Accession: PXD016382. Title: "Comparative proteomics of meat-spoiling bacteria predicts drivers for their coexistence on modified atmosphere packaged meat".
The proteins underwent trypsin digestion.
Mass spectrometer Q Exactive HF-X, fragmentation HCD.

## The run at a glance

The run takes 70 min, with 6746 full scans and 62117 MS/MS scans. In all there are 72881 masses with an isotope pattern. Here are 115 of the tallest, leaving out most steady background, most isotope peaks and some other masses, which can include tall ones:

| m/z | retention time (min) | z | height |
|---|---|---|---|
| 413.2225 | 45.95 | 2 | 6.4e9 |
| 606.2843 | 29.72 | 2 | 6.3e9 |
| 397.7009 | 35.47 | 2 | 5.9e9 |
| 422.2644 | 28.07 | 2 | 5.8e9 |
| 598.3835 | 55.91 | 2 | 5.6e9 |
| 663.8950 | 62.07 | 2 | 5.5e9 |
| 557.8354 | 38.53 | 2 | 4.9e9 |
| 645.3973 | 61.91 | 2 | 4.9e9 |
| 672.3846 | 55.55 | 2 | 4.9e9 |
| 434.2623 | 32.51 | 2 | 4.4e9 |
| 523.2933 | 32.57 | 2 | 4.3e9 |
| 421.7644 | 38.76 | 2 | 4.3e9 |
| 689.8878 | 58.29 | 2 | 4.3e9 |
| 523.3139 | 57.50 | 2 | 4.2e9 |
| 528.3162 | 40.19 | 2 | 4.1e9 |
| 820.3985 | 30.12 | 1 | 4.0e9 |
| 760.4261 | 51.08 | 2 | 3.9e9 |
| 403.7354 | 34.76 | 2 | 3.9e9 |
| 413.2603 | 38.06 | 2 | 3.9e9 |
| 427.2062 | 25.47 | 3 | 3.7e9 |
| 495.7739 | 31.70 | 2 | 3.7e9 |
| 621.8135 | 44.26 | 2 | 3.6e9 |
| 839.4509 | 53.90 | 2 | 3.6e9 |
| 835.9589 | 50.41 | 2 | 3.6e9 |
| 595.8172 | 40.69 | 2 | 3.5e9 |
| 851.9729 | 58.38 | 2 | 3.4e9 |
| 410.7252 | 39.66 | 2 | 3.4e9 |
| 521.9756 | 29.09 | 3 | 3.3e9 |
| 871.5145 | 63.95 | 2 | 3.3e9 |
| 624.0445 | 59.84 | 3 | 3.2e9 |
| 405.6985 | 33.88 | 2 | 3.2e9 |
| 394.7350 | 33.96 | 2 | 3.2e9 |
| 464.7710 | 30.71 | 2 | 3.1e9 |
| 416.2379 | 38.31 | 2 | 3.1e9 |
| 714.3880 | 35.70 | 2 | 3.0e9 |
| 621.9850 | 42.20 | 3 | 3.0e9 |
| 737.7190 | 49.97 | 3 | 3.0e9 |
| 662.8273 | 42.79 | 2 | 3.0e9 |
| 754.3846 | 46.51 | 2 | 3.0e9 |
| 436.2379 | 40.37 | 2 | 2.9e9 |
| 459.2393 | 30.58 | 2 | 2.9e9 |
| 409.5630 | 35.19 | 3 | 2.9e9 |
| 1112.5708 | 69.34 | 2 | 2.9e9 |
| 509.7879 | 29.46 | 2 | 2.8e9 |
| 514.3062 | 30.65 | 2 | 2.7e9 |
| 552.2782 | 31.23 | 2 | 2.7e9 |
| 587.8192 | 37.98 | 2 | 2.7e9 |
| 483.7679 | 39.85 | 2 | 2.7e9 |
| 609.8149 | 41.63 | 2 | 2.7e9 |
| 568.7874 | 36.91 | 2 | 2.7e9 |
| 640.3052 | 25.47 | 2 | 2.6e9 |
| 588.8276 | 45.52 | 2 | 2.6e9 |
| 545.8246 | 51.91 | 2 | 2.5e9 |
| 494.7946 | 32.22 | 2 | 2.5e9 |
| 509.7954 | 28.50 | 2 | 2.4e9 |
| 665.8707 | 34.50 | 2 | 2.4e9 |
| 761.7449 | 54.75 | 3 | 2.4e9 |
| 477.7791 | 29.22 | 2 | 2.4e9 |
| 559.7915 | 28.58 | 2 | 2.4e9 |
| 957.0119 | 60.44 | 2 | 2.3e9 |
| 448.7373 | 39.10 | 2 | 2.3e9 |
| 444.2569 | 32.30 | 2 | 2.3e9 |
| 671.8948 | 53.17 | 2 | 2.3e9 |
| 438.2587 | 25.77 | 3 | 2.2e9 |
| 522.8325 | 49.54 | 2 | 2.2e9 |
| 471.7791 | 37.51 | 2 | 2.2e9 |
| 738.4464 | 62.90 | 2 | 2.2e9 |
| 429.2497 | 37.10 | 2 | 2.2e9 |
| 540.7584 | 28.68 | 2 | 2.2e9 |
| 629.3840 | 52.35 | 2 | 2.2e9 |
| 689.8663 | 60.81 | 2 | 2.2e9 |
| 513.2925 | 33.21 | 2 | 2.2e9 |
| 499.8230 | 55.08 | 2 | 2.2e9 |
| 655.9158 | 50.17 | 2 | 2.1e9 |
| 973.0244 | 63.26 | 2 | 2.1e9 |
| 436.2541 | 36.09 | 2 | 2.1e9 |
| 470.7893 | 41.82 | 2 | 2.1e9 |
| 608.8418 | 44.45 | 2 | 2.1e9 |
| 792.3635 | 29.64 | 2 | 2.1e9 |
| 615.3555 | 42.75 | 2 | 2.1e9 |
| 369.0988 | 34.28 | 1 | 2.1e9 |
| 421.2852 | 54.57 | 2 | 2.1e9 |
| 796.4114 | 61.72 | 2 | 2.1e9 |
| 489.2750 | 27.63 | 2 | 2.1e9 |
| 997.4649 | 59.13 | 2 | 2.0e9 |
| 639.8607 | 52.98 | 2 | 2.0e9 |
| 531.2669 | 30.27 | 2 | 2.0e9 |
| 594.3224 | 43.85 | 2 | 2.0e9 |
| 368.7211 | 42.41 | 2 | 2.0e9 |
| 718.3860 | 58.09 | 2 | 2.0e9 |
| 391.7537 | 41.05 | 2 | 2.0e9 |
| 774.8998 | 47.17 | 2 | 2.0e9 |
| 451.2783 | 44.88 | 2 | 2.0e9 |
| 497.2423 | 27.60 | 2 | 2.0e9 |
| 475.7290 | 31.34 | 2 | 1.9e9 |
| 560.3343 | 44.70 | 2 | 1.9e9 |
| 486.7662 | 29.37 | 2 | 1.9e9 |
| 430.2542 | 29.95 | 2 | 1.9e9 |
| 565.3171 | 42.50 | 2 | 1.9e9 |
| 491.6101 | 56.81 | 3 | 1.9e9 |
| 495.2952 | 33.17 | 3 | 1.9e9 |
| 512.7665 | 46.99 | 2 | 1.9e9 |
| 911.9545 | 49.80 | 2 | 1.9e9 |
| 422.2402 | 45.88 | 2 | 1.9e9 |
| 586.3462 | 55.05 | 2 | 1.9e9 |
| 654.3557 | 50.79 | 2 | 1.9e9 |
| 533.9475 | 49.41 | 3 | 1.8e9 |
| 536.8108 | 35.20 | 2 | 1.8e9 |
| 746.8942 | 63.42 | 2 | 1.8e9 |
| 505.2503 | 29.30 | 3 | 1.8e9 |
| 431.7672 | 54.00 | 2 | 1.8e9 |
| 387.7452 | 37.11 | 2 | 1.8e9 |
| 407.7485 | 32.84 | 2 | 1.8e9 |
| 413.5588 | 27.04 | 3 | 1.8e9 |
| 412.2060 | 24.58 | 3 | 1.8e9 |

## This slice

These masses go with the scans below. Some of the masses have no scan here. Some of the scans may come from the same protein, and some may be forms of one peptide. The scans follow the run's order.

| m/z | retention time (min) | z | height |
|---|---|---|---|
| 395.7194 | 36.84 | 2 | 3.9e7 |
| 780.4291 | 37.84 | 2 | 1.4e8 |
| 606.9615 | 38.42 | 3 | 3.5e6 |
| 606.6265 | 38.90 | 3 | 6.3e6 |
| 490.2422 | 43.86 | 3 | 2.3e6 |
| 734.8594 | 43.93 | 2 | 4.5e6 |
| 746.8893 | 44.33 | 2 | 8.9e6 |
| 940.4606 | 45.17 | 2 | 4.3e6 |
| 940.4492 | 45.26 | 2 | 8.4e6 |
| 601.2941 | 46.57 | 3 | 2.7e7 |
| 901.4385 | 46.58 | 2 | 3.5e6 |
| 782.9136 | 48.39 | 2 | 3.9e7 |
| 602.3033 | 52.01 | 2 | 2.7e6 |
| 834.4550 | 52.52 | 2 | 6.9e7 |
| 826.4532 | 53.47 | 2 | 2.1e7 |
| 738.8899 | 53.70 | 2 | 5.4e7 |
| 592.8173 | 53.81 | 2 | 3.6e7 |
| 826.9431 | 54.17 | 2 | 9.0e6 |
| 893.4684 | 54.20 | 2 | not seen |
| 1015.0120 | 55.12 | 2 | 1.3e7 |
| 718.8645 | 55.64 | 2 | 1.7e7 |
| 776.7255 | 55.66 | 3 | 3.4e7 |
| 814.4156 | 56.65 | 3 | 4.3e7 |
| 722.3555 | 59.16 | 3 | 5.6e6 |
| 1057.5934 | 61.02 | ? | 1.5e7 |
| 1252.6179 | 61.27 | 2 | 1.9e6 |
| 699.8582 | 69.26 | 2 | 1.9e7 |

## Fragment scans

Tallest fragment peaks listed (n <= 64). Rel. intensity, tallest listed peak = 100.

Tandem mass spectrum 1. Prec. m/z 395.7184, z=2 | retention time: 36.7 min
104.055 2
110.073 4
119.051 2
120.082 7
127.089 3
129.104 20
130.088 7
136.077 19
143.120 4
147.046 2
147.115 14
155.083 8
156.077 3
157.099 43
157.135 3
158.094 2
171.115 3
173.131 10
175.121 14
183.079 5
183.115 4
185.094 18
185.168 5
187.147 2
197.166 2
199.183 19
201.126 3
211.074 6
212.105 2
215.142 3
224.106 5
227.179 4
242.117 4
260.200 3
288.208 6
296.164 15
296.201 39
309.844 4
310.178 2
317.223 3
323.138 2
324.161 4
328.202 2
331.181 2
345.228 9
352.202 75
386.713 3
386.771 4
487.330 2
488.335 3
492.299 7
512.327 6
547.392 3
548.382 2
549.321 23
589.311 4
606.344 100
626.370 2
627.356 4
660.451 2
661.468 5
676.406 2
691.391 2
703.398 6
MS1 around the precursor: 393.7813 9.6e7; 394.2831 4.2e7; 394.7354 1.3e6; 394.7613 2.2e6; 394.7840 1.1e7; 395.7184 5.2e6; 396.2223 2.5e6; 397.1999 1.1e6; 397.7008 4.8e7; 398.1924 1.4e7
Marked peaks: 120.082 = immonium F, 127.089 = int PG-CO, 143.120 = int GI-CO, 155.083 = int PG, 157.099 = a2, 158.094 = y1-NH3, 171.115 = int GI, 175.121 = y1, 185.094 = b2, 212.105 = int PGG, 224.106 = b3-H2O, 242.117 = b3, 288.208 = y2, 328.202 = y3-NH3, 345.228 = y3, 352.202 = y7++, 386.713 = prec-H2O++, 492.299 = y4, 549.321 = y5, 606.344 = y6, 703.398 = y7
Match: SPGGFGIR
Probability: 99%
Close rivals: -
Source protein: Pyruvate carboxylase (CKN69_11185, A0A7Z8CXJ8)

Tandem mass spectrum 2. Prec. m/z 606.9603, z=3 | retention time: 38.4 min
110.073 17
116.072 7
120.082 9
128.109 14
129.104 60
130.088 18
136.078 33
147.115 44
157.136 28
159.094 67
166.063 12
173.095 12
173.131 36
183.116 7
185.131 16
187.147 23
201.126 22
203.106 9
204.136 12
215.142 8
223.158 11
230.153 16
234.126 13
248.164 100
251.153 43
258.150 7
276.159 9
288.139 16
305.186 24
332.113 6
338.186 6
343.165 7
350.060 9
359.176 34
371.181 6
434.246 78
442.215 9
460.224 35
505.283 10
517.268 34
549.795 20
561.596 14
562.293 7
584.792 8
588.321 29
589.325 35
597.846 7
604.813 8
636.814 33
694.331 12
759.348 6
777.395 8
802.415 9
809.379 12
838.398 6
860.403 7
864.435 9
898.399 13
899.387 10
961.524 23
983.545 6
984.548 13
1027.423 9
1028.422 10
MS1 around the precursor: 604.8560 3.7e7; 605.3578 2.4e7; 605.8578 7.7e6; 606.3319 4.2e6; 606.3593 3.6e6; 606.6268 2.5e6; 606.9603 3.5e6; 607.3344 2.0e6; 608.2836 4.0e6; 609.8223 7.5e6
Marked peaks: 110.073 = immonium H, 120.082 = immonium F, 129.104 = y1-H2O, 130.088 = y1-NH3, 147.115 = y1, 173.131 = a2, 183.116 = b2-H2O, 201.126 = b2, 204.136 = y2, 305.186 = y3, 517.268 = y5, 604.813 = y11-CH4SO++, 636.814 = y11++, 694.331 = y12++, 809.379 = y14++
Match: VTTEDPM[Oxidation]NHFLPDTGK at M+1
Probability: 85%
Close rivals: -
Source protein: Pyruvate carboxylase (CKN69_11185, A0A7Z8CXJ8)

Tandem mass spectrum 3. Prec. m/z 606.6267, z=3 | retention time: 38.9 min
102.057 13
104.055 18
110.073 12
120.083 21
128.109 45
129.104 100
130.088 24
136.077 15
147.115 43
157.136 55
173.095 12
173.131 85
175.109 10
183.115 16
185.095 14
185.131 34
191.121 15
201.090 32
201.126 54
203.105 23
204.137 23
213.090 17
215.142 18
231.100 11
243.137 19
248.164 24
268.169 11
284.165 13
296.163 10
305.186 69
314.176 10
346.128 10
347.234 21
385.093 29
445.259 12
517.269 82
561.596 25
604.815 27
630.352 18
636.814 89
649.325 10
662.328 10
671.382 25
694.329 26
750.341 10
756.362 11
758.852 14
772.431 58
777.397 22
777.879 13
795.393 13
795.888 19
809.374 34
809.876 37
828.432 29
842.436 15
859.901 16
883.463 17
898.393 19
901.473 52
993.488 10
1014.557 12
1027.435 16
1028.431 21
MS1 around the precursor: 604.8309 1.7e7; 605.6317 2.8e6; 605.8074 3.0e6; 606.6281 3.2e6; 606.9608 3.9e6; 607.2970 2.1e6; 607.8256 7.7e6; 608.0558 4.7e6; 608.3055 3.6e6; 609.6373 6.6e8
Marked peaks: 102.057 = immonium E, 104.055 = immonium M, 110.073 = immonium H, 120.083 = immonium F, 129.104 = y1-H2O, 130.088 = y1-NH3, 147.115 = y1, 173.131 = a2, 183.115 = b2-H2O, 201.126 = b2, 204.137 = y2, 284.165 = b3-H2O, 305.186 = y3, 346.128 = int TED, 517.269 = y5, 604.815 = y11-CH4SO++, 630.352 = y6, 636.814 = y11++, 662.328 = y12-CH4SO++, 694.329 = y12++, 750.341 = y13-NH3++, 756.362 = int PM[Oxidation]NHFL, 758.852 = y13++, 809.374 = y14++, 809.876 = y14++ iso1, 859.901 = y15++
Match: VTTEDPM[Oxidation]NHFLPDTGK
Probability: 99%
Close rivals: -
Source protein: Pyruvate carboxylase (CKN69_11185, A0A7Z8CXJ8)

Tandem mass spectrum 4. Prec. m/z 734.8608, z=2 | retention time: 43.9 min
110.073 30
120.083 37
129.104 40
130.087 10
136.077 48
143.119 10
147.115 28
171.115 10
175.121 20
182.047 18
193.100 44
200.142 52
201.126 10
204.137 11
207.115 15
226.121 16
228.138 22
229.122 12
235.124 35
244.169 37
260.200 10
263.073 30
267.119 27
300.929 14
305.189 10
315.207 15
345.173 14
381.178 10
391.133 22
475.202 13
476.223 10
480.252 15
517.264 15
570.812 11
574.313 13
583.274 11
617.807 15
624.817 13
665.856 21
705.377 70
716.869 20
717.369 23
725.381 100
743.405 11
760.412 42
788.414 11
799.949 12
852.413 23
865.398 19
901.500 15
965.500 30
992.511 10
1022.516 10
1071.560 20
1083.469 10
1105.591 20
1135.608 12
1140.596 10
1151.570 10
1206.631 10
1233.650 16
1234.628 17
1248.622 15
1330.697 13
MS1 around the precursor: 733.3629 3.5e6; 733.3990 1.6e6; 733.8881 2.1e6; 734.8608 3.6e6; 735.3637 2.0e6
Marked peaks: 136.077 = immonium Y, 175.121 = y1, 263.073 = b2, 391.133 = b4, 705.377 = y6, 788.414 = y7-CH4SO, 852.413 = y7, 901.500 = y8-CH4SO, 965.500 = y8, 1135.608 = y10
Match: DM[Oxidation]AGLLM[Oxidation]PQAAYR
Probability: 99%
Close rivals: -
Source protein: Pyruvate carboxylase (CKN69_11185, A0A7Z8CXJ8)

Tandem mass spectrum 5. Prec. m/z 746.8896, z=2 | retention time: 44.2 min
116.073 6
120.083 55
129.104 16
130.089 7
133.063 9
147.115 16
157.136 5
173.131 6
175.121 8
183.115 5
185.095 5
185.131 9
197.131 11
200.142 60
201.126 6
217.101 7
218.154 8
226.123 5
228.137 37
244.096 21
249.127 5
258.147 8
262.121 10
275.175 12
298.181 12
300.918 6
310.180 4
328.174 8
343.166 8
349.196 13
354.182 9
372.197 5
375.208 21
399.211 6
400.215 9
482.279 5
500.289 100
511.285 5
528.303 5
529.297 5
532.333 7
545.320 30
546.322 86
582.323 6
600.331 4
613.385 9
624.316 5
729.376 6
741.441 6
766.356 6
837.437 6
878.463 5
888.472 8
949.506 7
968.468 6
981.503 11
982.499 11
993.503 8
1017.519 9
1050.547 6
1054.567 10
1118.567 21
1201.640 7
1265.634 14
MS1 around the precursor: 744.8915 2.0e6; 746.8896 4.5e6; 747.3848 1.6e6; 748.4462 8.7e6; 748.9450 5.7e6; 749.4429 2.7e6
Marked peaks: 120.083 = immonium F, 129.104 = y1-H2O, 130.089 = y1-NH3, 147.115 = y1, 200.142 = a2, 226.123 = int PQ, 228.137 = b2, 249.127 = int FT, 258.147 = y2-NH3, 275.175 = y2, 354.182 = int PQQ, 375.208 = b3, 482.279 = y4-H2O, 500.289 = y4, 624.316 = y10-H2O++, 741.441 = y6, 888.472 = y7, 1017.519 = y8, 1054.567 = y9-CH4SO, 1118.567 = y9, 1201.640 = y10-CH4SO, 1265.634 = y10
Match: NLFTEM[Oxidation]QLPQQK
Probability: 99%
Close rivals: -
Source protein: Pyruvate carboxylase (CKN69_11185, A0A7Z8CXJ8)

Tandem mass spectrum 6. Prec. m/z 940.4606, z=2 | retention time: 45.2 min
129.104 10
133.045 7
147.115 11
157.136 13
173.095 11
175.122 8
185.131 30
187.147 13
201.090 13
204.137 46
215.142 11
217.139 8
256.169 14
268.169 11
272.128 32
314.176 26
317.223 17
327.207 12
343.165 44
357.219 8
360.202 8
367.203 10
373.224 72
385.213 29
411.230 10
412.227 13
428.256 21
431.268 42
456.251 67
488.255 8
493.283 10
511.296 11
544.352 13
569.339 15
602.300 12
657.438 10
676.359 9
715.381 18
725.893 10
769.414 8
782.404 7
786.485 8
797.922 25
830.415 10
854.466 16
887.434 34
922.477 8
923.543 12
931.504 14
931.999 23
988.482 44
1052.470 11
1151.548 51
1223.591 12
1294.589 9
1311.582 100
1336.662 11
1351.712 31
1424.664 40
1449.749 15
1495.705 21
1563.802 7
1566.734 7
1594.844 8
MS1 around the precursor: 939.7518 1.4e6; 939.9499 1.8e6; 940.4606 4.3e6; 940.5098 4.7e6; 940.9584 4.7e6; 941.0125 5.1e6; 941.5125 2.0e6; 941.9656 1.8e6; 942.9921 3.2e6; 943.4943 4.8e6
Marked peaks: 133.045 = immonium C(cam), 157.136 = a2, 175.122 = y1, 185.131 = b2, 201.090 = int AE, 256.169 = int AAI, 272.128 = int AEA, 314.176 = b3, 343.165 = int DIN, 357.219 = a4, 367.203 = b4-H2O, 373.224 = y3, 385.213 = b4, 428.256 = a5, 456.251 = b5, 488.255 = y4, 569.339 = b6, 602.300 = y5, 715.381 = y6, 830.415 = y7, 887.434 = y8, 988.482 = y9, 1151.548 = y10, 1311.582 = y11, 1424.664 = y12, 1495.705 = y13, 1566.734 = y14
Match: IAEAAIC[Carbamidomethyl]YTGDINDPTR
Probability: 99%
Close rivals: -
Source protein: Pyruvate carboxylase (CKN69_11185, A0A7Z8CXJ8)
Probably mixed in: ATIGSVGNEQHELINIGK, charge 2, m/z 940.51; its peaks: 147.115 = y1, 173.095 = b2, 204.137 = y2, 317.223 = y3, 431.268 = y4, 544.352 = y5, 657.438 = y6, 786.485 = y7, 923.543 = y8, 1336.662 = b13, 1351.712 = y12, 1449.749 = b14, 1563.802 = b15, 1594.844 = y15

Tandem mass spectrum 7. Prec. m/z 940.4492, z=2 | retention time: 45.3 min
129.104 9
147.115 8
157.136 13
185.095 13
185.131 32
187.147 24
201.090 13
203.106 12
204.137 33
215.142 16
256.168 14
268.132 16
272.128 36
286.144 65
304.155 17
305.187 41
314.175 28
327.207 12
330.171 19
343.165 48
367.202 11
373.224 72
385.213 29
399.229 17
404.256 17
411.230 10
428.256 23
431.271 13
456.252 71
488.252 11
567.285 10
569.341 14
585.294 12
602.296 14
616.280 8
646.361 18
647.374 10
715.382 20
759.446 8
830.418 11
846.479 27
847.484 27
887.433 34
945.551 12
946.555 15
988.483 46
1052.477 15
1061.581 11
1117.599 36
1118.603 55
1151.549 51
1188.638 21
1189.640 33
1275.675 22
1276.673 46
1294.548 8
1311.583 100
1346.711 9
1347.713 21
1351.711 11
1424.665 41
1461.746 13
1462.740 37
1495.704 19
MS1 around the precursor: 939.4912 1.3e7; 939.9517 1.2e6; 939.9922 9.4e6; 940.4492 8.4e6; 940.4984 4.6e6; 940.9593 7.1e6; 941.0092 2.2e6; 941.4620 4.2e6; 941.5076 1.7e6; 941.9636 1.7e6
Same precursor as scan 6 and at about the same time. Shared peaks include scan 6's y6, y7, y8, y9, y10, y11, y12 and y13.
Marked peaks: 157.136 = a2, 185.131 = b2, 256.168 = int AAI, 272.128 = int AEA, 286.144 = int GDI, 314.175 = b3, 343.165 = int DIN, 367.202 = b4-H2O, 373.224 = y3, 385.213 = b4, 428.256 = a5, 456.252 = b5, 488.252 = y4, 569.341 = b6, 602.296 = y5, 715.382 = y6, 830.418 = y7, 887.433 = y8, 988.483 = y9, 1151.549 = y10, 1294.548 = y11-NH3, 1311.583 = y11, 1424.665 = y12, 1495.704 = y13
Match: IAEAAIC[Carbamidomethyl]YTGDINDPTR
Probability: 90%
Close rivals: -
Source protein: Pyruvate carboxylase (CKN69_11185, A0A7Z8CXJ8)

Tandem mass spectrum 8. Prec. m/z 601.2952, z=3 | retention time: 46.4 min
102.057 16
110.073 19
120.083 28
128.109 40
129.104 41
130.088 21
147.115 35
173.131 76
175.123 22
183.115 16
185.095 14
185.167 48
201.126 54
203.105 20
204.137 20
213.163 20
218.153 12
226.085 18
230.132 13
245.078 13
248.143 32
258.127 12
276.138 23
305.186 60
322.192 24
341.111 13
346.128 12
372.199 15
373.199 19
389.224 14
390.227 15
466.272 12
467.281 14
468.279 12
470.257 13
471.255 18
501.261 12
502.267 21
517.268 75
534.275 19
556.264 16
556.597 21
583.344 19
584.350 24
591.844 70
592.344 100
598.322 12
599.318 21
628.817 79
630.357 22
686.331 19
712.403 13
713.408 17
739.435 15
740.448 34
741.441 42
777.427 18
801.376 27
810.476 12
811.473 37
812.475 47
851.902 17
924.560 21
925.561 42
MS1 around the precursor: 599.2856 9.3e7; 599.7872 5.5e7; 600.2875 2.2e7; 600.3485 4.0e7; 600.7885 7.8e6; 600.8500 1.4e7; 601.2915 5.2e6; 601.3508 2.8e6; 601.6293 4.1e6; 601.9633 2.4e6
Relative to scan 3, the neutral mass is about 15.99 Da lighter. Shared peaks include scan 3's b2, y1, y2, y3, y5 and y6. Moved by the same mass, divided by the ion's charge: that scan's y11++ to 628.817, y12++ to 686.331, y14++ to 801.376, y15++ to 851.902.
Marked peaks: 102.057 = immonium E, 110.073 = immonium H, 120.083 = immonium F, 129.104 = y1-H2O, 130.088 = y1-NH3, 147.115 = y1, 173.131 = a2, 183.115 = b2-H2O, 201.126 = b2, 204.137 = y2, 305.186 = y3, 346.128 = int TED, 517.268 = y5, 628.817 = y11++, 630.357 = y6, 686.331 = y12++, 777.427 = y7, 801.376 = y14++, 851.902 = y15++
Match: VTTEDPMNHFLPDTGK
Probability: 99%
Close rivals: -
Source protein: Pyruvate carboxylase (CKN69_11185, A0A7Z8CXJ8)
Probably mixed in: QFLAGVLSHAR, charge 2, m/z 599.85; its peaks: 175.123 = y1, 276.138 = b2, 389.224 = b3, 470.257 = y4, 583.344 = y5, 739.435 = y7

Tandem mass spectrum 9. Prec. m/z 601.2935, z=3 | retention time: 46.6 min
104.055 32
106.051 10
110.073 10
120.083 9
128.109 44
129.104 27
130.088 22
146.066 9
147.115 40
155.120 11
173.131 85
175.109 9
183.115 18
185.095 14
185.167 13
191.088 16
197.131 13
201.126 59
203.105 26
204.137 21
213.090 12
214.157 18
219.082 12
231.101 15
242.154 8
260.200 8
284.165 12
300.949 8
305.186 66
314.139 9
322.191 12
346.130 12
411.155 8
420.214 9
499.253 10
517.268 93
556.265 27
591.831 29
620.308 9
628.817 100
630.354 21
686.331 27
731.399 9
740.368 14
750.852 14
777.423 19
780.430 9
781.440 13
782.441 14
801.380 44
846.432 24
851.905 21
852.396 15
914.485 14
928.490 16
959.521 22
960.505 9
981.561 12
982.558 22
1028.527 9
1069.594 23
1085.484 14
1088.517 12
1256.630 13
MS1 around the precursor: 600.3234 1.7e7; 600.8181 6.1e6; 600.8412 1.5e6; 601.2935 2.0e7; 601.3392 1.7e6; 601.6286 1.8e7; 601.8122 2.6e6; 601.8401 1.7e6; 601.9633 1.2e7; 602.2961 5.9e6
The same precursor as scan 8 and at about the same time. The peaks in common include that scan's y3, y5, y6, y7, y11++, y12++, y14++ and y15++.
Marked peaks: 104.055 = immonium M, 110.073 = immonium H, 120.083 = immonium F, 129.104 = y1-H2O, 130.088 = y1-NH3, 147.115 = y1, 173.131 = a2, 175.109 = int TT-CO, 183.115 = b2-H2O, 185.095 = int DP-CO, 201.126 = b2, 203.105 = int TT, 204.137 = y2, 213.090 = int DP, 231.101 = int TE, 284.165 = b3-H2O, 305.186 = y3, 314.139 = int PDT, 346.130 = int TED, 420.214 = y4, 499.253 = y5-H2O, 517.268 = y5, 620.308 = y11-NH3++, 628.817 = y11++, 630.354 = y6, 686.331 = y12++, 740.368 = int PMNHFL, 750.852 = y13++, 777.423 = y7, 801.380 = y14++, 851.905 = y15++, 914.485 = y8, 1028.527 = y9, 1256.630 = y11
Match: VTTEDPMNHFLPDTGK
Probability: 99%
Close rivals: -
Source protein: Pyruvate carboxylase (CKN69_11185, A0A7Z8CXJ8)

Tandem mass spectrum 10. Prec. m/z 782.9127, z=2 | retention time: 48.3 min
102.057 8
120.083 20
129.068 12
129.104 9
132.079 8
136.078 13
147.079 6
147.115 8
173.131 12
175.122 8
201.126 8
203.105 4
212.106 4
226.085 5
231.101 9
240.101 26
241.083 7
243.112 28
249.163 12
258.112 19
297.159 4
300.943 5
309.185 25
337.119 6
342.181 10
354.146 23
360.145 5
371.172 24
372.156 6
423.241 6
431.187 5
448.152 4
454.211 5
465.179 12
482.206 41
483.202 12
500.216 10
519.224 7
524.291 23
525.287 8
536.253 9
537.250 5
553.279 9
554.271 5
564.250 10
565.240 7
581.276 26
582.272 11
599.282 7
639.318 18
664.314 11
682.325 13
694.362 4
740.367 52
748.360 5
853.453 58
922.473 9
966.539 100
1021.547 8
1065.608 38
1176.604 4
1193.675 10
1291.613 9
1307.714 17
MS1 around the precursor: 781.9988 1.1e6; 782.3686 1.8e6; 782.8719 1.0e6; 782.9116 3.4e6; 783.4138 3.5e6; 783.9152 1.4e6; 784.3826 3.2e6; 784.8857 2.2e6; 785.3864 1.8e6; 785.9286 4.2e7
Marked peaks: 102.057 = a1, 120.083 = immonium F, 175.122 = y1, 203.105 = int TT, 240.101 = b2-H2O, 241.083 = b2-NH3, 243.112 = int QN, 258.112 = b2, 342.181 = int NQV, 354.146 = b3-H2O, 371.172 = int QNQ, 372.156 = b3, 423.241 = y3, 482.206 = b4-H2O, 500.216 = b4, 524.291 = y4, 581.276 = b5-H2O, 599.282 = b5, 639.318 = y5, 694.362 = b6-H2O, 740.367 = y6, 853.453 = y7, 966.539 = y8, 1065.608 = y9, 1193.675 = y10, 1307.714 = y11
Match: EQNQVLLTDTTFR
Probability: 99%
Close rivals: -
Source protein: Pyruvate carboxylase (CKN69_11185, A0A7Z8CXJ8)

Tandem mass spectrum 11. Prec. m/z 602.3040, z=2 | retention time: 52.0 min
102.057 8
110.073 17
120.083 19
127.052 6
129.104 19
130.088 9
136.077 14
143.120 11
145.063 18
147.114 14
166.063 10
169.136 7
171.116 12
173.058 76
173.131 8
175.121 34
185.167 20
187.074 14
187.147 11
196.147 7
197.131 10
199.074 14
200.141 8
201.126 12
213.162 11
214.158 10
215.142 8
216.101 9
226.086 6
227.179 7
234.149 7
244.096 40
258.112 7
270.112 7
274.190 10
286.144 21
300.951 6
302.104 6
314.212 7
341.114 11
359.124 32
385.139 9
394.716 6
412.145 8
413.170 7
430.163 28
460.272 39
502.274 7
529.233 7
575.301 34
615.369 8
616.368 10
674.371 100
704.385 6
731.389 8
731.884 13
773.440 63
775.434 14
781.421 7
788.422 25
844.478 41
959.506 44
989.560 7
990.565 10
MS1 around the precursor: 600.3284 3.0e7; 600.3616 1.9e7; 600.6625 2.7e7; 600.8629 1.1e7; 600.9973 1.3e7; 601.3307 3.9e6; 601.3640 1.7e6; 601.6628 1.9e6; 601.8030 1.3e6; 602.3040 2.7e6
Marked peaks: 143.120 = int AV-CO, 145.063 = a2, 171.116 = int AV, 173.058 = b2, 175.121 = y1, 187.074 = int AD, 216.101 = a3, 226.086 = b3-H2O, 244.096 = b3, 258.112 = int ADA, 274.190 = y2, 286.144 = int DAV, 341.114 = b4-H2O, 359.124 = b4, 430.163 = b5, 460.272 = y3, 529.233 = b6, 575.301 = y4, 674.371 = y5, 773.440 = y6, 844.478 = y7, 959.506 = y8
Match: DGADAVVDWVR at M+1
Probability: 99%
Close rivals: -
Source protein: Pyruvate carboxylase (CKN69_11185, A0A7Z8CXJ8)

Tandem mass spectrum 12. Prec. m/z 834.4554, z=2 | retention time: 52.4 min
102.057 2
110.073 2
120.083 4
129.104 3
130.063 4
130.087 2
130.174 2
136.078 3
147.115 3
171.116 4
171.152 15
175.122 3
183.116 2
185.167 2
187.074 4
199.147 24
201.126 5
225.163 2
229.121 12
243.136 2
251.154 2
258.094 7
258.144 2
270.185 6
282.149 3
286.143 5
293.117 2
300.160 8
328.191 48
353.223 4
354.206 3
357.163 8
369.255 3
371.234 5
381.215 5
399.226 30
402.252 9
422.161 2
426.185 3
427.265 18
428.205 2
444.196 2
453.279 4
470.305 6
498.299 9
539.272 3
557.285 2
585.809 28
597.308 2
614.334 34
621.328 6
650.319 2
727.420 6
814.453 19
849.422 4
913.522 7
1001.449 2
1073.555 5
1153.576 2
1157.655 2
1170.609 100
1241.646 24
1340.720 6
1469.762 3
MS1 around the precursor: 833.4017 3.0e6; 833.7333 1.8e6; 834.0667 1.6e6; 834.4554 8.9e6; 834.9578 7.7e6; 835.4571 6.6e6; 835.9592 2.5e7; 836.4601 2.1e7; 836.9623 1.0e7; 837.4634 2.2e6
Marked peaks: 102.057 = immonium E, 171.116 = int VA, 171.152 = a2, 175.122 = y1, 183.116 = int SI-H2O, 199.147 = b2, 201.126 = int SI, 229.121 = int VE, 258.094 = int PC[Carbamidomethyl], 282.149 = int EVA-H2O, 300.160 = int EVA, 328.191 = b3, 357.163 = int PC[Carbamidomethyl]V, 402.252 = y3, 427.265 = b4, 428.205 = int VAPC[Carbamidomethyl], 444.196 = int PC[Carbamidomethyl]VS, 470.305 = a5, 498.299 = b5, 557.285 = int PC[Carbamidomethyl]VSI, 585.809 = y10++, 597.308 = y5-NH3, 614.334 = y5, 621.328 = y11++, 727.420 = y6, 814.453 = y7, 913.522 = y8, 1073.555 = y9, 1153.576 = y10-NH3, 1170.609 = y10, 1241.646 = y11, 1340.720 = y12, 1469.762 = y13
Match: VVEVAPC[Carbamidomethyl]VSIPDNLR
Probability: 99%
Close rivals: -
Source protein: Pyruvate carboxylase (CKN69_11185, A0A7Z8CXJ8)

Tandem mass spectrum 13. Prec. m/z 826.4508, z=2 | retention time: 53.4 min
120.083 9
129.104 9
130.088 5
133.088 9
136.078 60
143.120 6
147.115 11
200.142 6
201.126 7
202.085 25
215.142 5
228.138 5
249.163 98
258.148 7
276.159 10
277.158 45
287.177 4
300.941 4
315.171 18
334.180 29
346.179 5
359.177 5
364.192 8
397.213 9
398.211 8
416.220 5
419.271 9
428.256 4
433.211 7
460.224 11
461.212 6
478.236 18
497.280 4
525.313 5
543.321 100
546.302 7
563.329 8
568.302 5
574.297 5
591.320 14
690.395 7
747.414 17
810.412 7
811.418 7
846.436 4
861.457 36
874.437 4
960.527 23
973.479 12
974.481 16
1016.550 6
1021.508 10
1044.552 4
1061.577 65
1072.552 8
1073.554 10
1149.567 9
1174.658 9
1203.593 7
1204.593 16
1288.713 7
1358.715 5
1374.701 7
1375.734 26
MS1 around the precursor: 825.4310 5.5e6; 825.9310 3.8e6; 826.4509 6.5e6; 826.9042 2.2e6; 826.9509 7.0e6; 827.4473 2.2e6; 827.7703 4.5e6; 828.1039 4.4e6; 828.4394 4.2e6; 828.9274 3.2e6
Marked peaks: 120.083 = immonium F, 129.104 = y1-H2O, 130.088 = y1-NH3, 136.078 = immonium Y, 147.115 = y1, 200.142 = int NI-CO, 201.126 = int IS, 202.085 = int SN, 215.142 = int IT, 228.138 = int NI, 249.163 = a2, 258.148 = y2-H2O, 276.159 = y2, 277.158 = b2, 315.171 = int ISN, 346.179 = b3-H2O, 359.177 = int GFPG, 364.192 = b3, 397.213 = int PGIE, 416.220 = int SNIT, 428.256 = y4-H2O, 460.224 = b4-H2O, 461.212 = b4-NH3, 478.236 = b4, 525.313 = y5-H2O, 543.321 = y5, 563.329 = a5, 574.297 = b5-NH3, 591.320 = b5, 690.395 = y6, 747.414 = y7, 861.457 = y8, 960.527 = y9, 1044.552 = y10-NH3, 1061.577 = y10, 1174.658 = y11, 1288.713 = y12, 1375.734 = y13
Match: YISNITVNGFPGIEK
Probability: 99%
Close rivals: -
Source protein: Pyruvate carboxylase (CKN69_11185, A0A7Z8CXJ8)
Probably mixed in: LYGIMVYSTC[Carbamidomethyl]TITK, charge 2, m/z 825.43; its peaks: 334.180 = b3, 810.412 = y7, 973.479 = y8, 1072.552 = y9, 1203.593 = y10

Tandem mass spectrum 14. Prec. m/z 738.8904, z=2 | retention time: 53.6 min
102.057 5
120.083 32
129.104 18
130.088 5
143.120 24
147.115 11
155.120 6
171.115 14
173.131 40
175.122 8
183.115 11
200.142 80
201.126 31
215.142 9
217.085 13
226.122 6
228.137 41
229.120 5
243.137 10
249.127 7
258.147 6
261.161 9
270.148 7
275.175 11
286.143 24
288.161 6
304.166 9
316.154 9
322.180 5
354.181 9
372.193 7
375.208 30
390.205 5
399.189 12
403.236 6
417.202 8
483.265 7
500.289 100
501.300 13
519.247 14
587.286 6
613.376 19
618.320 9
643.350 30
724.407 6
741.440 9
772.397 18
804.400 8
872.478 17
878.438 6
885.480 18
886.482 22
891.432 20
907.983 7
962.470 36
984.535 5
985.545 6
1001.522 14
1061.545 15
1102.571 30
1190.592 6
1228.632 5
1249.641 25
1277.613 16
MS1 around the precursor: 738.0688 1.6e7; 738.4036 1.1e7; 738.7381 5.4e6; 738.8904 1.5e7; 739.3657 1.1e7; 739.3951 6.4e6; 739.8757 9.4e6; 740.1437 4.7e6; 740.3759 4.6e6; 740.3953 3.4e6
Against scan 5, the neutral mass is about 16.00 Da lighter. The peaks in common include scan 5's b2, b3, y1, y2, y4 and y6. Shifted by that mass: that scan's y7 to 872.478, y8 to 1001.522, y9 to 1102.571, y10 to 1249.641.
Marked peaks: 102.057 = immonium E, 120.083 = immonium F, 129.104 = y1-H2O, 130.088 = y1-NH3, 147.115 = y1, 200.142 = a2, 226.122 = int PQ, 228.137 = b2, 249.127 = int FT, 258.147 = y2-NH3, 275.175 = y2, 354.181 = int PQQ, 375.208 = b3, 403.236 = y3, 483.265 = y4-NH3, 500.289 = y4, 587.286 = b5-H2O, 613.376 = y5, 724.407 = y6-NH3, 741.440 = y6, 872.478 = y7, 1001.522 = y8, 1102.571 = y9, 1249.641 = y10
Match: NLFTEMQLPQQK
Probability: 99%
Close rivals: -
Source protein: Pyruvate carboxylase (CKN69_11185, A0A7Z8CXJ8)
Probably mixed in: SLSEVASWVEENK, charge 2, m/z 739.37; its peaks: 201.126 = b2, 261.161 = y2, 288.161 = b3, 390.205 = y3, 417.202 = b4, 519.247 = y4, 618.320 = y5, 804.400 = y6, 891.432 = y7, 962.470 = y8, 1061.545 = y9, 1190.592 = y10, 1277.613 = y11

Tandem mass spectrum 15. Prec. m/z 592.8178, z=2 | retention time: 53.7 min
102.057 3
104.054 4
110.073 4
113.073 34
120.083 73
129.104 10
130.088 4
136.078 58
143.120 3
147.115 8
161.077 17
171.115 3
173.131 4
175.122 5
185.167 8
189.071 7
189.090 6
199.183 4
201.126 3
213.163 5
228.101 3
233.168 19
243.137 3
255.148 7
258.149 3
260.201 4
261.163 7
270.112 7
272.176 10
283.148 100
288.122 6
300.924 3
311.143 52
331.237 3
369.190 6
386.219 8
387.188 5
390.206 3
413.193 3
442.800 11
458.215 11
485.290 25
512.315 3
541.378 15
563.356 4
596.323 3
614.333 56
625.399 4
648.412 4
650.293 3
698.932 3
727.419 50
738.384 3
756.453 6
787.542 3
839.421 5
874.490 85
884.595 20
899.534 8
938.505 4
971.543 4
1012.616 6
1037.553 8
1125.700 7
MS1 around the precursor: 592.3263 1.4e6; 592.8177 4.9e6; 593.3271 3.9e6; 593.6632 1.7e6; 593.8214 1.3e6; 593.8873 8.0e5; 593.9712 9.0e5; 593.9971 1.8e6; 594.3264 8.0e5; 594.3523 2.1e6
Marked peaks: 102.057 = immonium E, 120.083 = immonium F, 136.078 = immonium Y, 175.122 = y1, 233.168 = int FI-CO, 243.137 = int IE, 255.148 = y2-NH3, 261.163 = int FI, 272.176 = y2, 283.148 = a2, 311.143 = b2, 369.190 = y3-NH3, 386.219 = y3, 390.206 = int FIE, 458.215 = b3, 485.290 = y4, 596.323 = y5-H2O, 614.333 = y5, 727.419 = y6, 874.490 = y7, 1037.553 = y8
Match: FYFIEVNPR
Probability: 99%
Close rivals: -
Source protein: Pyruvate carboxylase (CKN69_11185, A0A7Z8CXJ8)

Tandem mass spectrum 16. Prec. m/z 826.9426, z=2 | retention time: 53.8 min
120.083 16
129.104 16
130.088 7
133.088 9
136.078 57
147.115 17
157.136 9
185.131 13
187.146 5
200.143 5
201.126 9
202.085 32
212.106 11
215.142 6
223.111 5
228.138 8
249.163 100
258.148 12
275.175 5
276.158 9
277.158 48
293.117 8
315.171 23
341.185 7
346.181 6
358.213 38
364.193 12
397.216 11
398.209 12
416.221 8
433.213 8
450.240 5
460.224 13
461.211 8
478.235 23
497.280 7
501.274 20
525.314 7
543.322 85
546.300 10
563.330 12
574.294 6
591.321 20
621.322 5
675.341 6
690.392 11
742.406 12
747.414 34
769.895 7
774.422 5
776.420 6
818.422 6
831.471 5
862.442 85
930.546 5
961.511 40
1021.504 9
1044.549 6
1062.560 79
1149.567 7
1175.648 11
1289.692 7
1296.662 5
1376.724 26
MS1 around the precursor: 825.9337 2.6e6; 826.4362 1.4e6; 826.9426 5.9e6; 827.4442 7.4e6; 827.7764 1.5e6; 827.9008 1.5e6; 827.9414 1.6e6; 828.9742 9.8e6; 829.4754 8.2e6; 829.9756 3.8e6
Against scan 13, this peptide measures about 0.98 Da heavier. The peaks in common include scan 13's b3, b4, b5, y1, y2, y5, y6 and y7. Shifted by that mass: that scan's y8 to 862.442, y9 to 961.511, y10 to 1062.560, y11 to 1175.648, y12 to 1289.692.
Marked peaks: 120.083 = immonium F, 129.104 = y1-H2O, 130.088 = y1-NH3, 136.078 = immonium Y, 147.115 = y1, 187.146 = int IT-CO, 200.143 = int NI-CO, 201.126 = int IS, 202.085 = int SN, 215.142 = int IT, 228.138 = int NI, 249.163 = a2, 258.148 = y2-H2O, 276.158 = y2, 277.158 = b2, 315.171 = int ISN, 346.181 = b3-H2O, 364.193 = b3, 397.216 = int PGIE, 416.221 = int SNIT, 450.240 = a4, 460.224 = b4-H2O, 461.211 = b4-NH3, 478.235 = b4, 525.314 = y5-H2O, 543.322 = y5, 563.330 = a5, 574.294 = b5-NH3, 591.321 = b5, 675.341 = b6-NH3, 690.392 = y6, 747.414 = y7, 818.422 = prec-NH3++, 862.442 = y8, 961.511 = y9, 1044.549 = y10-H2O, 1062.560 = y10, 1175.648 = y11, 1289.692 = y12, 1376.724 = y13
Match: YISNITVN[Deamidated]GFPGIEK
Probability: 99%
Close rivals: -
Source protein: Pyruvate carboxylase (CKN69_11185, A0A7Z8CXJ8)

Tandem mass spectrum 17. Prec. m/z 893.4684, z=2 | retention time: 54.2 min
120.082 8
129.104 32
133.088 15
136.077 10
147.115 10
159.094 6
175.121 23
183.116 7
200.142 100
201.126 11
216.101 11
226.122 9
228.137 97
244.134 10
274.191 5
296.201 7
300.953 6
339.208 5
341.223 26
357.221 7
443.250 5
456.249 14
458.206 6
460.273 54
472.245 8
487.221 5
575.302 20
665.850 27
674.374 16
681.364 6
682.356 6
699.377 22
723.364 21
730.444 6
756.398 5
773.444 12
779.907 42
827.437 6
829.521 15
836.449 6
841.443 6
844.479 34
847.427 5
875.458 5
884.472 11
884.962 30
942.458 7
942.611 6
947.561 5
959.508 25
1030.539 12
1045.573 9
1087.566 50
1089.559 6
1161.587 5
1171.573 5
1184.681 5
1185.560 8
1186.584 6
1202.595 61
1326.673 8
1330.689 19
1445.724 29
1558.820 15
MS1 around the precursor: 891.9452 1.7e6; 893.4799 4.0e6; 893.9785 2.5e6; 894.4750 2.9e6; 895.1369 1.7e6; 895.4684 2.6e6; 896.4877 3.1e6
Marked peaks: 159.094 = immonium W, 175.121 = y1, 200.142 = a2, 228.137 = b2, 244.134 = int DK, 274.191 = y2, 341.223 = b3, 357.221 = int LDK, 443.250 = y3-NH3, 456.249 = b4, 460.273 = y3, 472.245 = int LDKD, 575.302 = y4, 665.850 = y12++, 674.374 = y5, 681.364 = b6-H2O, 682.356 = b6-NH3, 699.377 = b6, 723.364 = y13++, 756.398 = b7, 773.444 = y6, 779.907 = y14++, 827.437 = b8, 836.449 = y15++, 844.479 = y7, 884.472 = prec-H2O++, 884.962 = prec-NH3++, 942.458 = b9, 959.508 = y8, 1030.539 = y9, 1087.566 = y10, 1185.560 = y11-NH3, 1202.595 = y11, 1326.673 = b13, 1330.689 = y12, 1445.724 = y13, 1558.820 = y14
Match: NILDKDGADAVVDWVR
Probability: 90%
Close rivals: -
Source protein: Pyruvate carboxylase (CKN69_11185, A0A7Z8CXJ8)

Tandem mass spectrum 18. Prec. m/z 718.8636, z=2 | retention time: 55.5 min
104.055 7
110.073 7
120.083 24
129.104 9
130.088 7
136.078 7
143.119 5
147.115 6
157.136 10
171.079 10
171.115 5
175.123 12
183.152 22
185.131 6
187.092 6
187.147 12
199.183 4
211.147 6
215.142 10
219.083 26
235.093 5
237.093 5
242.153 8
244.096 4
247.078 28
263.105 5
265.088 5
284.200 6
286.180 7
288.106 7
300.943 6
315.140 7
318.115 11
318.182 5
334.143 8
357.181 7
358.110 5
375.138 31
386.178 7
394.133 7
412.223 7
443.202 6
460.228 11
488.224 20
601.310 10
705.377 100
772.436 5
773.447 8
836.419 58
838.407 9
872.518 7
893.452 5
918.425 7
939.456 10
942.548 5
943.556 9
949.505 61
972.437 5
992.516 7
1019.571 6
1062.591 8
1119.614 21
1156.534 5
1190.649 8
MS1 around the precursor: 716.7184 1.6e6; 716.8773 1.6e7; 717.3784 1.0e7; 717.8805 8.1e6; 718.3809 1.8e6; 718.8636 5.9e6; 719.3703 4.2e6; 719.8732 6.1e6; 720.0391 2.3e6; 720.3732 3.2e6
Marked peaks: 104.055 = immonium M, 136.078 = immonium Y, 143.119 = int GL-CO, 171.115 = int GL, 175.123 = y1, 219.083 = a2, 242.153 = int AGL, 247.078 = b2, 284.200 = int GLL, 318.115 = b3, 375.138 = b4, 460.228 = a5, 488.224 = b5, 601.310 = b6, 705.377 = y6, 836.419 = y7, 939.456 = b9-H2O, 949.505 = y8, 1062.591 = y9, 1119.614 = y10, 1190.649 = y11
Match: DMAGLLMPQAAYR
Probability: 99%
Close rivals: -
Source protein: Pyruvate carboxylase (CKN69_11185, A0A7Z8CXJ8)

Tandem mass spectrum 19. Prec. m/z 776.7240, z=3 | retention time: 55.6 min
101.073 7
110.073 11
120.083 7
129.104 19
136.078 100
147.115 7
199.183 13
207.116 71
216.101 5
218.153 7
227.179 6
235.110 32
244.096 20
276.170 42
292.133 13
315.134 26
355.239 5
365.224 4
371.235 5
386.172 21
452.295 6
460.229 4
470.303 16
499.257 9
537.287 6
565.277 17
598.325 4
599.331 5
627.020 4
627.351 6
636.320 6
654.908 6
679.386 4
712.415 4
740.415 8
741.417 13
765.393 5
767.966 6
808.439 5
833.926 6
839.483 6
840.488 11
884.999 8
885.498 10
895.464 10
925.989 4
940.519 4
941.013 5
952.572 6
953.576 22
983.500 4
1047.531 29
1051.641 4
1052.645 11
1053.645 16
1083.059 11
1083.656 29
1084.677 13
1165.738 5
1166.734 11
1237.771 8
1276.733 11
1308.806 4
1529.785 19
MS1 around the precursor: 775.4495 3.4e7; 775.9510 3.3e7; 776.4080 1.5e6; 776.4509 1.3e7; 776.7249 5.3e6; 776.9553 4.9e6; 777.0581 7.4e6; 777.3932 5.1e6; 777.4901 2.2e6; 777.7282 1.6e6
Marked peaks: 110.073 = immonium H, 120.083 = immonium F, 129.104 = y1-H2O, 136.078 = immonium Y, 147.115 = y1, 207.116 = a2, 218.153 = y2, 235.110 = b2, 292.133 = b3, 365.224 = y3, 679.386 = y6, 765.393 = y14++, 833.926 = y15++, 895.464 = y8, 925.989 = y17++, 983.500 = y18++, 1047.531 = y20++, 1083.059 = y21++, 1529.785 = y14
Match: YAGADAIHPGYGFLSENLSFAK
Probability: 99%
Close rivals: -
Source protein: Pyruvate carboxylase (CKN69_11185, A0A7Z8CXJ8)
Probably mixed in: NEAALVLVHVIDTR, charge 2, m/z 775.45; its peaks: 244.096 = b2, 276.170 = y2, 315.134 = b3, 386.172 = b4, 499.257 = b5, 598.325 = b6, 740.415 = y6, 839.483 = y7, 952.572 = y8, 1051.641 = y9

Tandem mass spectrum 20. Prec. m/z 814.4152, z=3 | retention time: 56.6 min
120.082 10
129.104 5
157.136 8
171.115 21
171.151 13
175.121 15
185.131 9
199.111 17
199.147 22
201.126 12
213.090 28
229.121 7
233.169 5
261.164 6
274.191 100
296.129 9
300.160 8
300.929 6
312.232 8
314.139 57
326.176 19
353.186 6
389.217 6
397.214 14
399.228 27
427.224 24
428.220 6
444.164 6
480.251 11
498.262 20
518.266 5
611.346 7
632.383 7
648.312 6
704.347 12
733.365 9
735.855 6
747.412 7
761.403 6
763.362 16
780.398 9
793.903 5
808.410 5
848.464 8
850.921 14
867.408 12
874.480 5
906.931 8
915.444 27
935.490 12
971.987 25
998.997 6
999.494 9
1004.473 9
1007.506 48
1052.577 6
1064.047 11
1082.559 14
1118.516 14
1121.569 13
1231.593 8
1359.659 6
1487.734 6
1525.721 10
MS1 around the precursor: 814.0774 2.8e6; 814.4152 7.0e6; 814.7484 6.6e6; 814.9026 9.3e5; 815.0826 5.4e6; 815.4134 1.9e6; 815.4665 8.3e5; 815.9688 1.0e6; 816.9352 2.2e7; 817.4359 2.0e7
Marked peaks: 157.136 = int IA-CO, 171.115 = a2, 175.121 = y1, 185.131 = int IA, 199.111 = b2, 201.126 = int DI-CO, 213.090 = int PD, 229.121 = int DI, 274.191 = y2, 296.129 = b3-H2O, 300.160 = int DIA, 314.139 = b3, 326.176 = int PDI, 389.217 = y3, 397.214 = int PDIA, 399.228 = a4, 427.224 = b4, 428.220 = int AIEN, 480.251 = b5-H2O, 498.262 = b5, 518.266 = y4, 611.346 = b6, 704.347 = y5, 735.855 = y11-NH3++, 780.398 = y19+++, 793.903 = y12++, 808.410 = prec-NH3+++, 850.921 = y13++, 867.408 = y6, 906.931 = y14-NH3++, 915.444 = y14++, 935.490 = b9-H2O, 971.987 = y15++, 998.997 = y16-NH3++, 999.494 = y16-NH3++ iso1, 1004.473 = y7, 1007.506 = y16++, 1064.047 = y17++, 1118.516 = y8, 1121.569 = y18++, 1231.593 = y9, 1359.659 = y10, 1487.734 = y11
Match: TPDIAIENVQQLNHYWEDVR at M+1
Probability: 99%
Close rivals: -
Source protein: Pyruvate carboxylase (CKN69_11185, A0A7Z8CXJ8)

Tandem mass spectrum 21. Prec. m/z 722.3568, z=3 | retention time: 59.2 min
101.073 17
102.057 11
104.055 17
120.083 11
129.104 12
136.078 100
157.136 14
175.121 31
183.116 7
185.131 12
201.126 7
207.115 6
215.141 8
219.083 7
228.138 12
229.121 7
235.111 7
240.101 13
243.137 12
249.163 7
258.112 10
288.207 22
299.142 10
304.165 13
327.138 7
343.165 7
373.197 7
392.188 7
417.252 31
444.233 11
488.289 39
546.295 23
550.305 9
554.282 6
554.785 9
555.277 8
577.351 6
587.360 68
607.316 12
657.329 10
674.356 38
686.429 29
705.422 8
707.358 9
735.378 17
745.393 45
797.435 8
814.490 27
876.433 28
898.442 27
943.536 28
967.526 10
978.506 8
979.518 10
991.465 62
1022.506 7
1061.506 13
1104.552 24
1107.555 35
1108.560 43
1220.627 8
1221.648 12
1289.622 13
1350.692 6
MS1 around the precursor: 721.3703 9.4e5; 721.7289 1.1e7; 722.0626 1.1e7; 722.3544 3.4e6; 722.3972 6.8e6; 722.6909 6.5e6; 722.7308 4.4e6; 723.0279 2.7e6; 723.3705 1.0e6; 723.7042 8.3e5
Marked peaks: 101.073 = immonium Q, 102.057 = immonium E, 104.055 = immonium M, 136.078 = immonium Y, 175.121 = y1, 183.116 = int TV-H2O, 201.126 = int TV, 215.141 = int EL-CO, 228.138 = int VQ, 229.121 = int ID, 240.101 = int QE-H2O, 243.137 = int EL, 258.112 = int QE, 299.142 = int YY-CO, 304.165 = y2, 327.138 = int YY, 373.197 = y6++, 392.188 = int YID, 417.252 = y3, 546.295 = y4, 607.316 = b5, 657.329 = y5-NH3, 674.356 = y5, 735.378 = b6, 745.393 = y6, 876.433 = y7, 898.442 = b7, 991.465 = y8, 1061.506 = b8, 1104.552 = y9, 1289.622 = b10
Match: DKYTVQYYIDMAQELER
Probability: 99%
Close rivals: -
Source protein: Pyruvate carboxylase (CKN69_11185, A0A7Z8CXJ8)
Probably mixed in: ALAIHAGATGDEIEQVVAELR, charge 3, m/z 721.73; its peaks: 185.131 = b2, 288.207 = y2, 488.289 = y4, 577.351 = b6, 587.360 = y5, 686.429 = y6, 814.490 = y7, 943.536 = y8, 978.506 = b11, 1107.555 = b12

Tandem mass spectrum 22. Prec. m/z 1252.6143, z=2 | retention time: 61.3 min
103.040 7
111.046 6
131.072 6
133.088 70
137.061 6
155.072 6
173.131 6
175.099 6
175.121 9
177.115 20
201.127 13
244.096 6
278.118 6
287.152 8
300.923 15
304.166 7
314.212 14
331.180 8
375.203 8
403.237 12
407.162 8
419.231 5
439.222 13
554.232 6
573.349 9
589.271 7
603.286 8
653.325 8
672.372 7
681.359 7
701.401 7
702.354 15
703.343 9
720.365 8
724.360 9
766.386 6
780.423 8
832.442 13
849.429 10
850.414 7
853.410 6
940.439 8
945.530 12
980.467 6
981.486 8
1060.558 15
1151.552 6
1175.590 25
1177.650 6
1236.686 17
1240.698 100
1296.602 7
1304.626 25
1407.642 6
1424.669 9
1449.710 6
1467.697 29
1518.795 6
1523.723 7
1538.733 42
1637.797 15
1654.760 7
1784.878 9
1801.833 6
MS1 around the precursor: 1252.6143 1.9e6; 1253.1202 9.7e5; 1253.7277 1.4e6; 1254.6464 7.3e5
Marked peaks: 439.222 = y3, 589.271 = b6, 653.325 = y5, 702.354 = b7, 724.360 = y6, 849.429 = b8, 853.410 = y7, 940.439 = y8, 980.467 = b9, 1296.602 = y11, 1304.626 = b12-NH3, 1407.642 = y12-NH3, 1424.669 = y12, 1523.723 = y13, 1654.760 = y14, 1801.833 = y15
Match: VVGDM[Oxidation]ALFMVQNELSEADVYEK at M+1
Probability: 99%
Close rivals: -
Source protein: Pyruvate carboxylase (CKN69_11185, A0A7Z8CXJ8)

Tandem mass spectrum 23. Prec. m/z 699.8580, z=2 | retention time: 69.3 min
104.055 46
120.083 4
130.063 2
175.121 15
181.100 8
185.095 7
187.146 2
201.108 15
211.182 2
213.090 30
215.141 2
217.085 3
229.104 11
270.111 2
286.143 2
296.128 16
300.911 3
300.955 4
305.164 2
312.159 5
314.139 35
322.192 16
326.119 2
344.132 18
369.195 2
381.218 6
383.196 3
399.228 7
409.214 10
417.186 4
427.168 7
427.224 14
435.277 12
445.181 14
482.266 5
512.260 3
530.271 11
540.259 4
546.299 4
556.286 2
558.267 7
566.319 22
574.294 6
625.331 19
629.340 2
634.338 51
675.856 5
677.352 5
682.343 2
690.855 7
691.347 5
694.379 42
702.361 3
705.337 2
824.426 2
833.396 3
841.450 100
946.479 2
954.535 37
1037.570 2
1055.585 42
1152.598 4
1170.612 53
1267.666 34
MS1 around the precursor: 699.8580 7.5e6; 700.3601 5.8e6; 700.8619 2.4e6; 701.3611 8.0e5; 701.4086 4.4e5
Marked peaks: 104.055 = immonium M, 120.083 = immonium F, 175.121 = y1, 185.095 = int PD-CO, 187.146 = int TL-CO, 201.108 = a2, 213.090 = int PD, 215.141 = int TL, 217.085 = int DT, 229.104 = b2, 296.128 = int PDT-H2O, 305.164 = y2-NH3, 314.139 = int PDT, 322.192 = y2, 326.119 = b3-H2O, 344.132 = b3, 417.186 = a4, 427.168 = b4-H2O, 427.224 = int PDTL, 435.277 = y3, 445.181 = b4, 530.271 = a5, 540.259 = b5-H2O, 558.267 = b5, 566.319 = y4, 574.294 = int PDTLF, 625.331 = y10-H2O++, 634.338 = y10++, 677.352 = y5-NH3, 690.855 = prec-H2O++, 691.347 = prec-NH3++, 694.379 = y5, 705.337 = b6, 824.426 = y6-NH3, 833.396 = b7, 841.450 = y6, 954.535 = y7, 1037.570 = y8-H2O, 1055.585 = y8, 1152.598 = y9-H2O, 1170.612 = y9, 1267.666 = y10
Match: MPDTLFQMLFR
Probability: 99%
Close rivals: -
Source protein: Pyruvate carboxylase (CKN69_11185, A0A7Z8CXJ8)

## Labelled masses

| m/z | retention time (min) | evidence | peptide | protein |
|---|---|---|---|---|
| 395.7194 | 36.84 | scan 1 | SPGGFGIR | Pyruvate carboxylase (A0A7Z8CXJ8) |
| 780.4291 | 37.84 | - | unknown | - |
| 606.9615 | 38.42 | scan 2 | VTTEDPM[Oxidation]NHFLPDTGK at M+1 | Pyruvate carboxylase (A0A7Z8CXJ8) |
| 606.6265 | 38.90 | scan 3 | VTTEDPM[Oxidation]NHFLPDTGK | Pyruvate carboxylase (A0A7Z8CXJ8) |
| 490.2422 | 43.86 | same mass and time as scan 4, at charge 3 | DM[Oxidation]AGLLM[Oxidation]PQAAYR | Pyruvate carboxylase (A0A7Z8CXJ8) |
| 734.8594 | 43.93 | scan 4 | DM[Oxidation]AGLLM[Oxidation]PQAAYR | Pyruvate carboxylase (A0A7Z8CXJ8) |
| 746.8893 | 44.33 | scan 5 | NLFTEM[Oxidation]QLPQQK | Pyruvate carboxylase (A0A7Z8CXJ8) |
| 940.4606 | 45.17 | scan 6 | IAEAAIC[Carbamidomethyl]YTGDINDPTR | Pyruvate carboxylase (A0A7Z8CXJ8) |
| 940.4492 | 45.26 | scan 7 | IAEAAIC[Carbamidomethyl]YTGDINDPTR | Pyruvate carboxylase (A0A7Z8CXJ8) |
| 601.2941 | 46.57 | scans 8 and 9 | VTTEDPMNHFLPDTGK | Pyruvate carboxylase (A0A7Z8CXJ8) |
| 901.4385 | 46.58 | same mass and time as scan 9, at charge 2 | VTTEDPMNHFLPDTGK | Pyruvate carboxylase (A0A7Z8CXJ8) |
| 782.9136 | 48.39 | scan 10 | EQNQVLLTDTTFR | Pyruvate carboxylase (A0A7Z8CXJ8) |
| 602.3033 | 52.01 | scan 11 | DGADAVVDWVR at M+1 | Pyruvate carboxylase (A0A7Z8CXJ8) |
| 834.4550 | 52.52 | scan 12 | VVEVAPC[Carbamidomethyl]VSIPDNLR | Pyruvate carboxylase (A0A7Z8CXJ8) |
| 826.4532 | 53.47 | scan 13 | YISNITVNGFPGIEK | Pyruvate carboxylase (A0A7Z8CXJ8) |
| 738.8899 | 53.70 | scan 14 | NLFTEMQLPQQK | Pyruvate carboxylase (A0A7Z8CXJ8) |
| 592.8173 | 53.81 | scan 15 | FYFIEVNPR | Pyruvate carboxylase (A0A7Z8CXJ8) |
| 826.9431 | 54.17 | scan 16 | YISNITVN[Deamidated]GFPGIEK | Pyruvate carboxylase (A0A7Z8CXJ8) |
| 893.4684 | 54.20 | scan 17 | NILDKDGADAVVDWVR | Pyruvate carboxylase (A0A7Z8CXJ8) |
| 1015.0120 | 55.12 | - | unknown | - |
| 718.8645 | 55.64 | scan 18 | DMAGLLMPQAAYR | Pyruvate carboxylase (A0A7Z8CXJ8) |
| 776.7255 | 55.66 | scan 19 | YAGADAIHPGYGFLSENLSFAK | Pyruvate carboxylase (A0A7Z8CXJ8) |
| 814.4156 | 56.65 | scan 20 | TPDIAIENVQQLNHYWEDVR at M+1 | Pyruvate carboxylase (A0A7Z8CXJ8) |
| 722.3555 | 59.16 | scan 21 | DKYTVQYYIDMAQELER | Pyruvate carboxylase (A0A7Z8CXJ8) |
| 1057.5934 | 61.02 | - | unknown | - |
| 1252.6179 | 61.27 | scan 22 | VVGDM[Oxidation]ALFMVQNELSEADVYEK at M+1 | Pyruvate carboxylase (A0A7Z8CXJ8) |
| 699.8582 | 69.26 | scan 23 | MPDTLFQMLFR | Pyruvate carboxylase (A0A7Z8CXJ8) |

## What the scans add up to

- Scans 1, 2, 3, 4, 5, 6, 7, 8, 9, 10, 11, 12, 13, 14, 15, 16, 17, 18, 19, 20, 21, 22 and 23: 16 peptides of Pyruvate carboxylase (CKN69_11185, A0A7Z8CXJ8). These scans cover residues 72-93, 238-252, 283-291, 319-330, 343-358, 364-371, 468-482, 509-537, 600-610, 665-698, 708-720, 788-807 and 876-897 of its 1143 residues.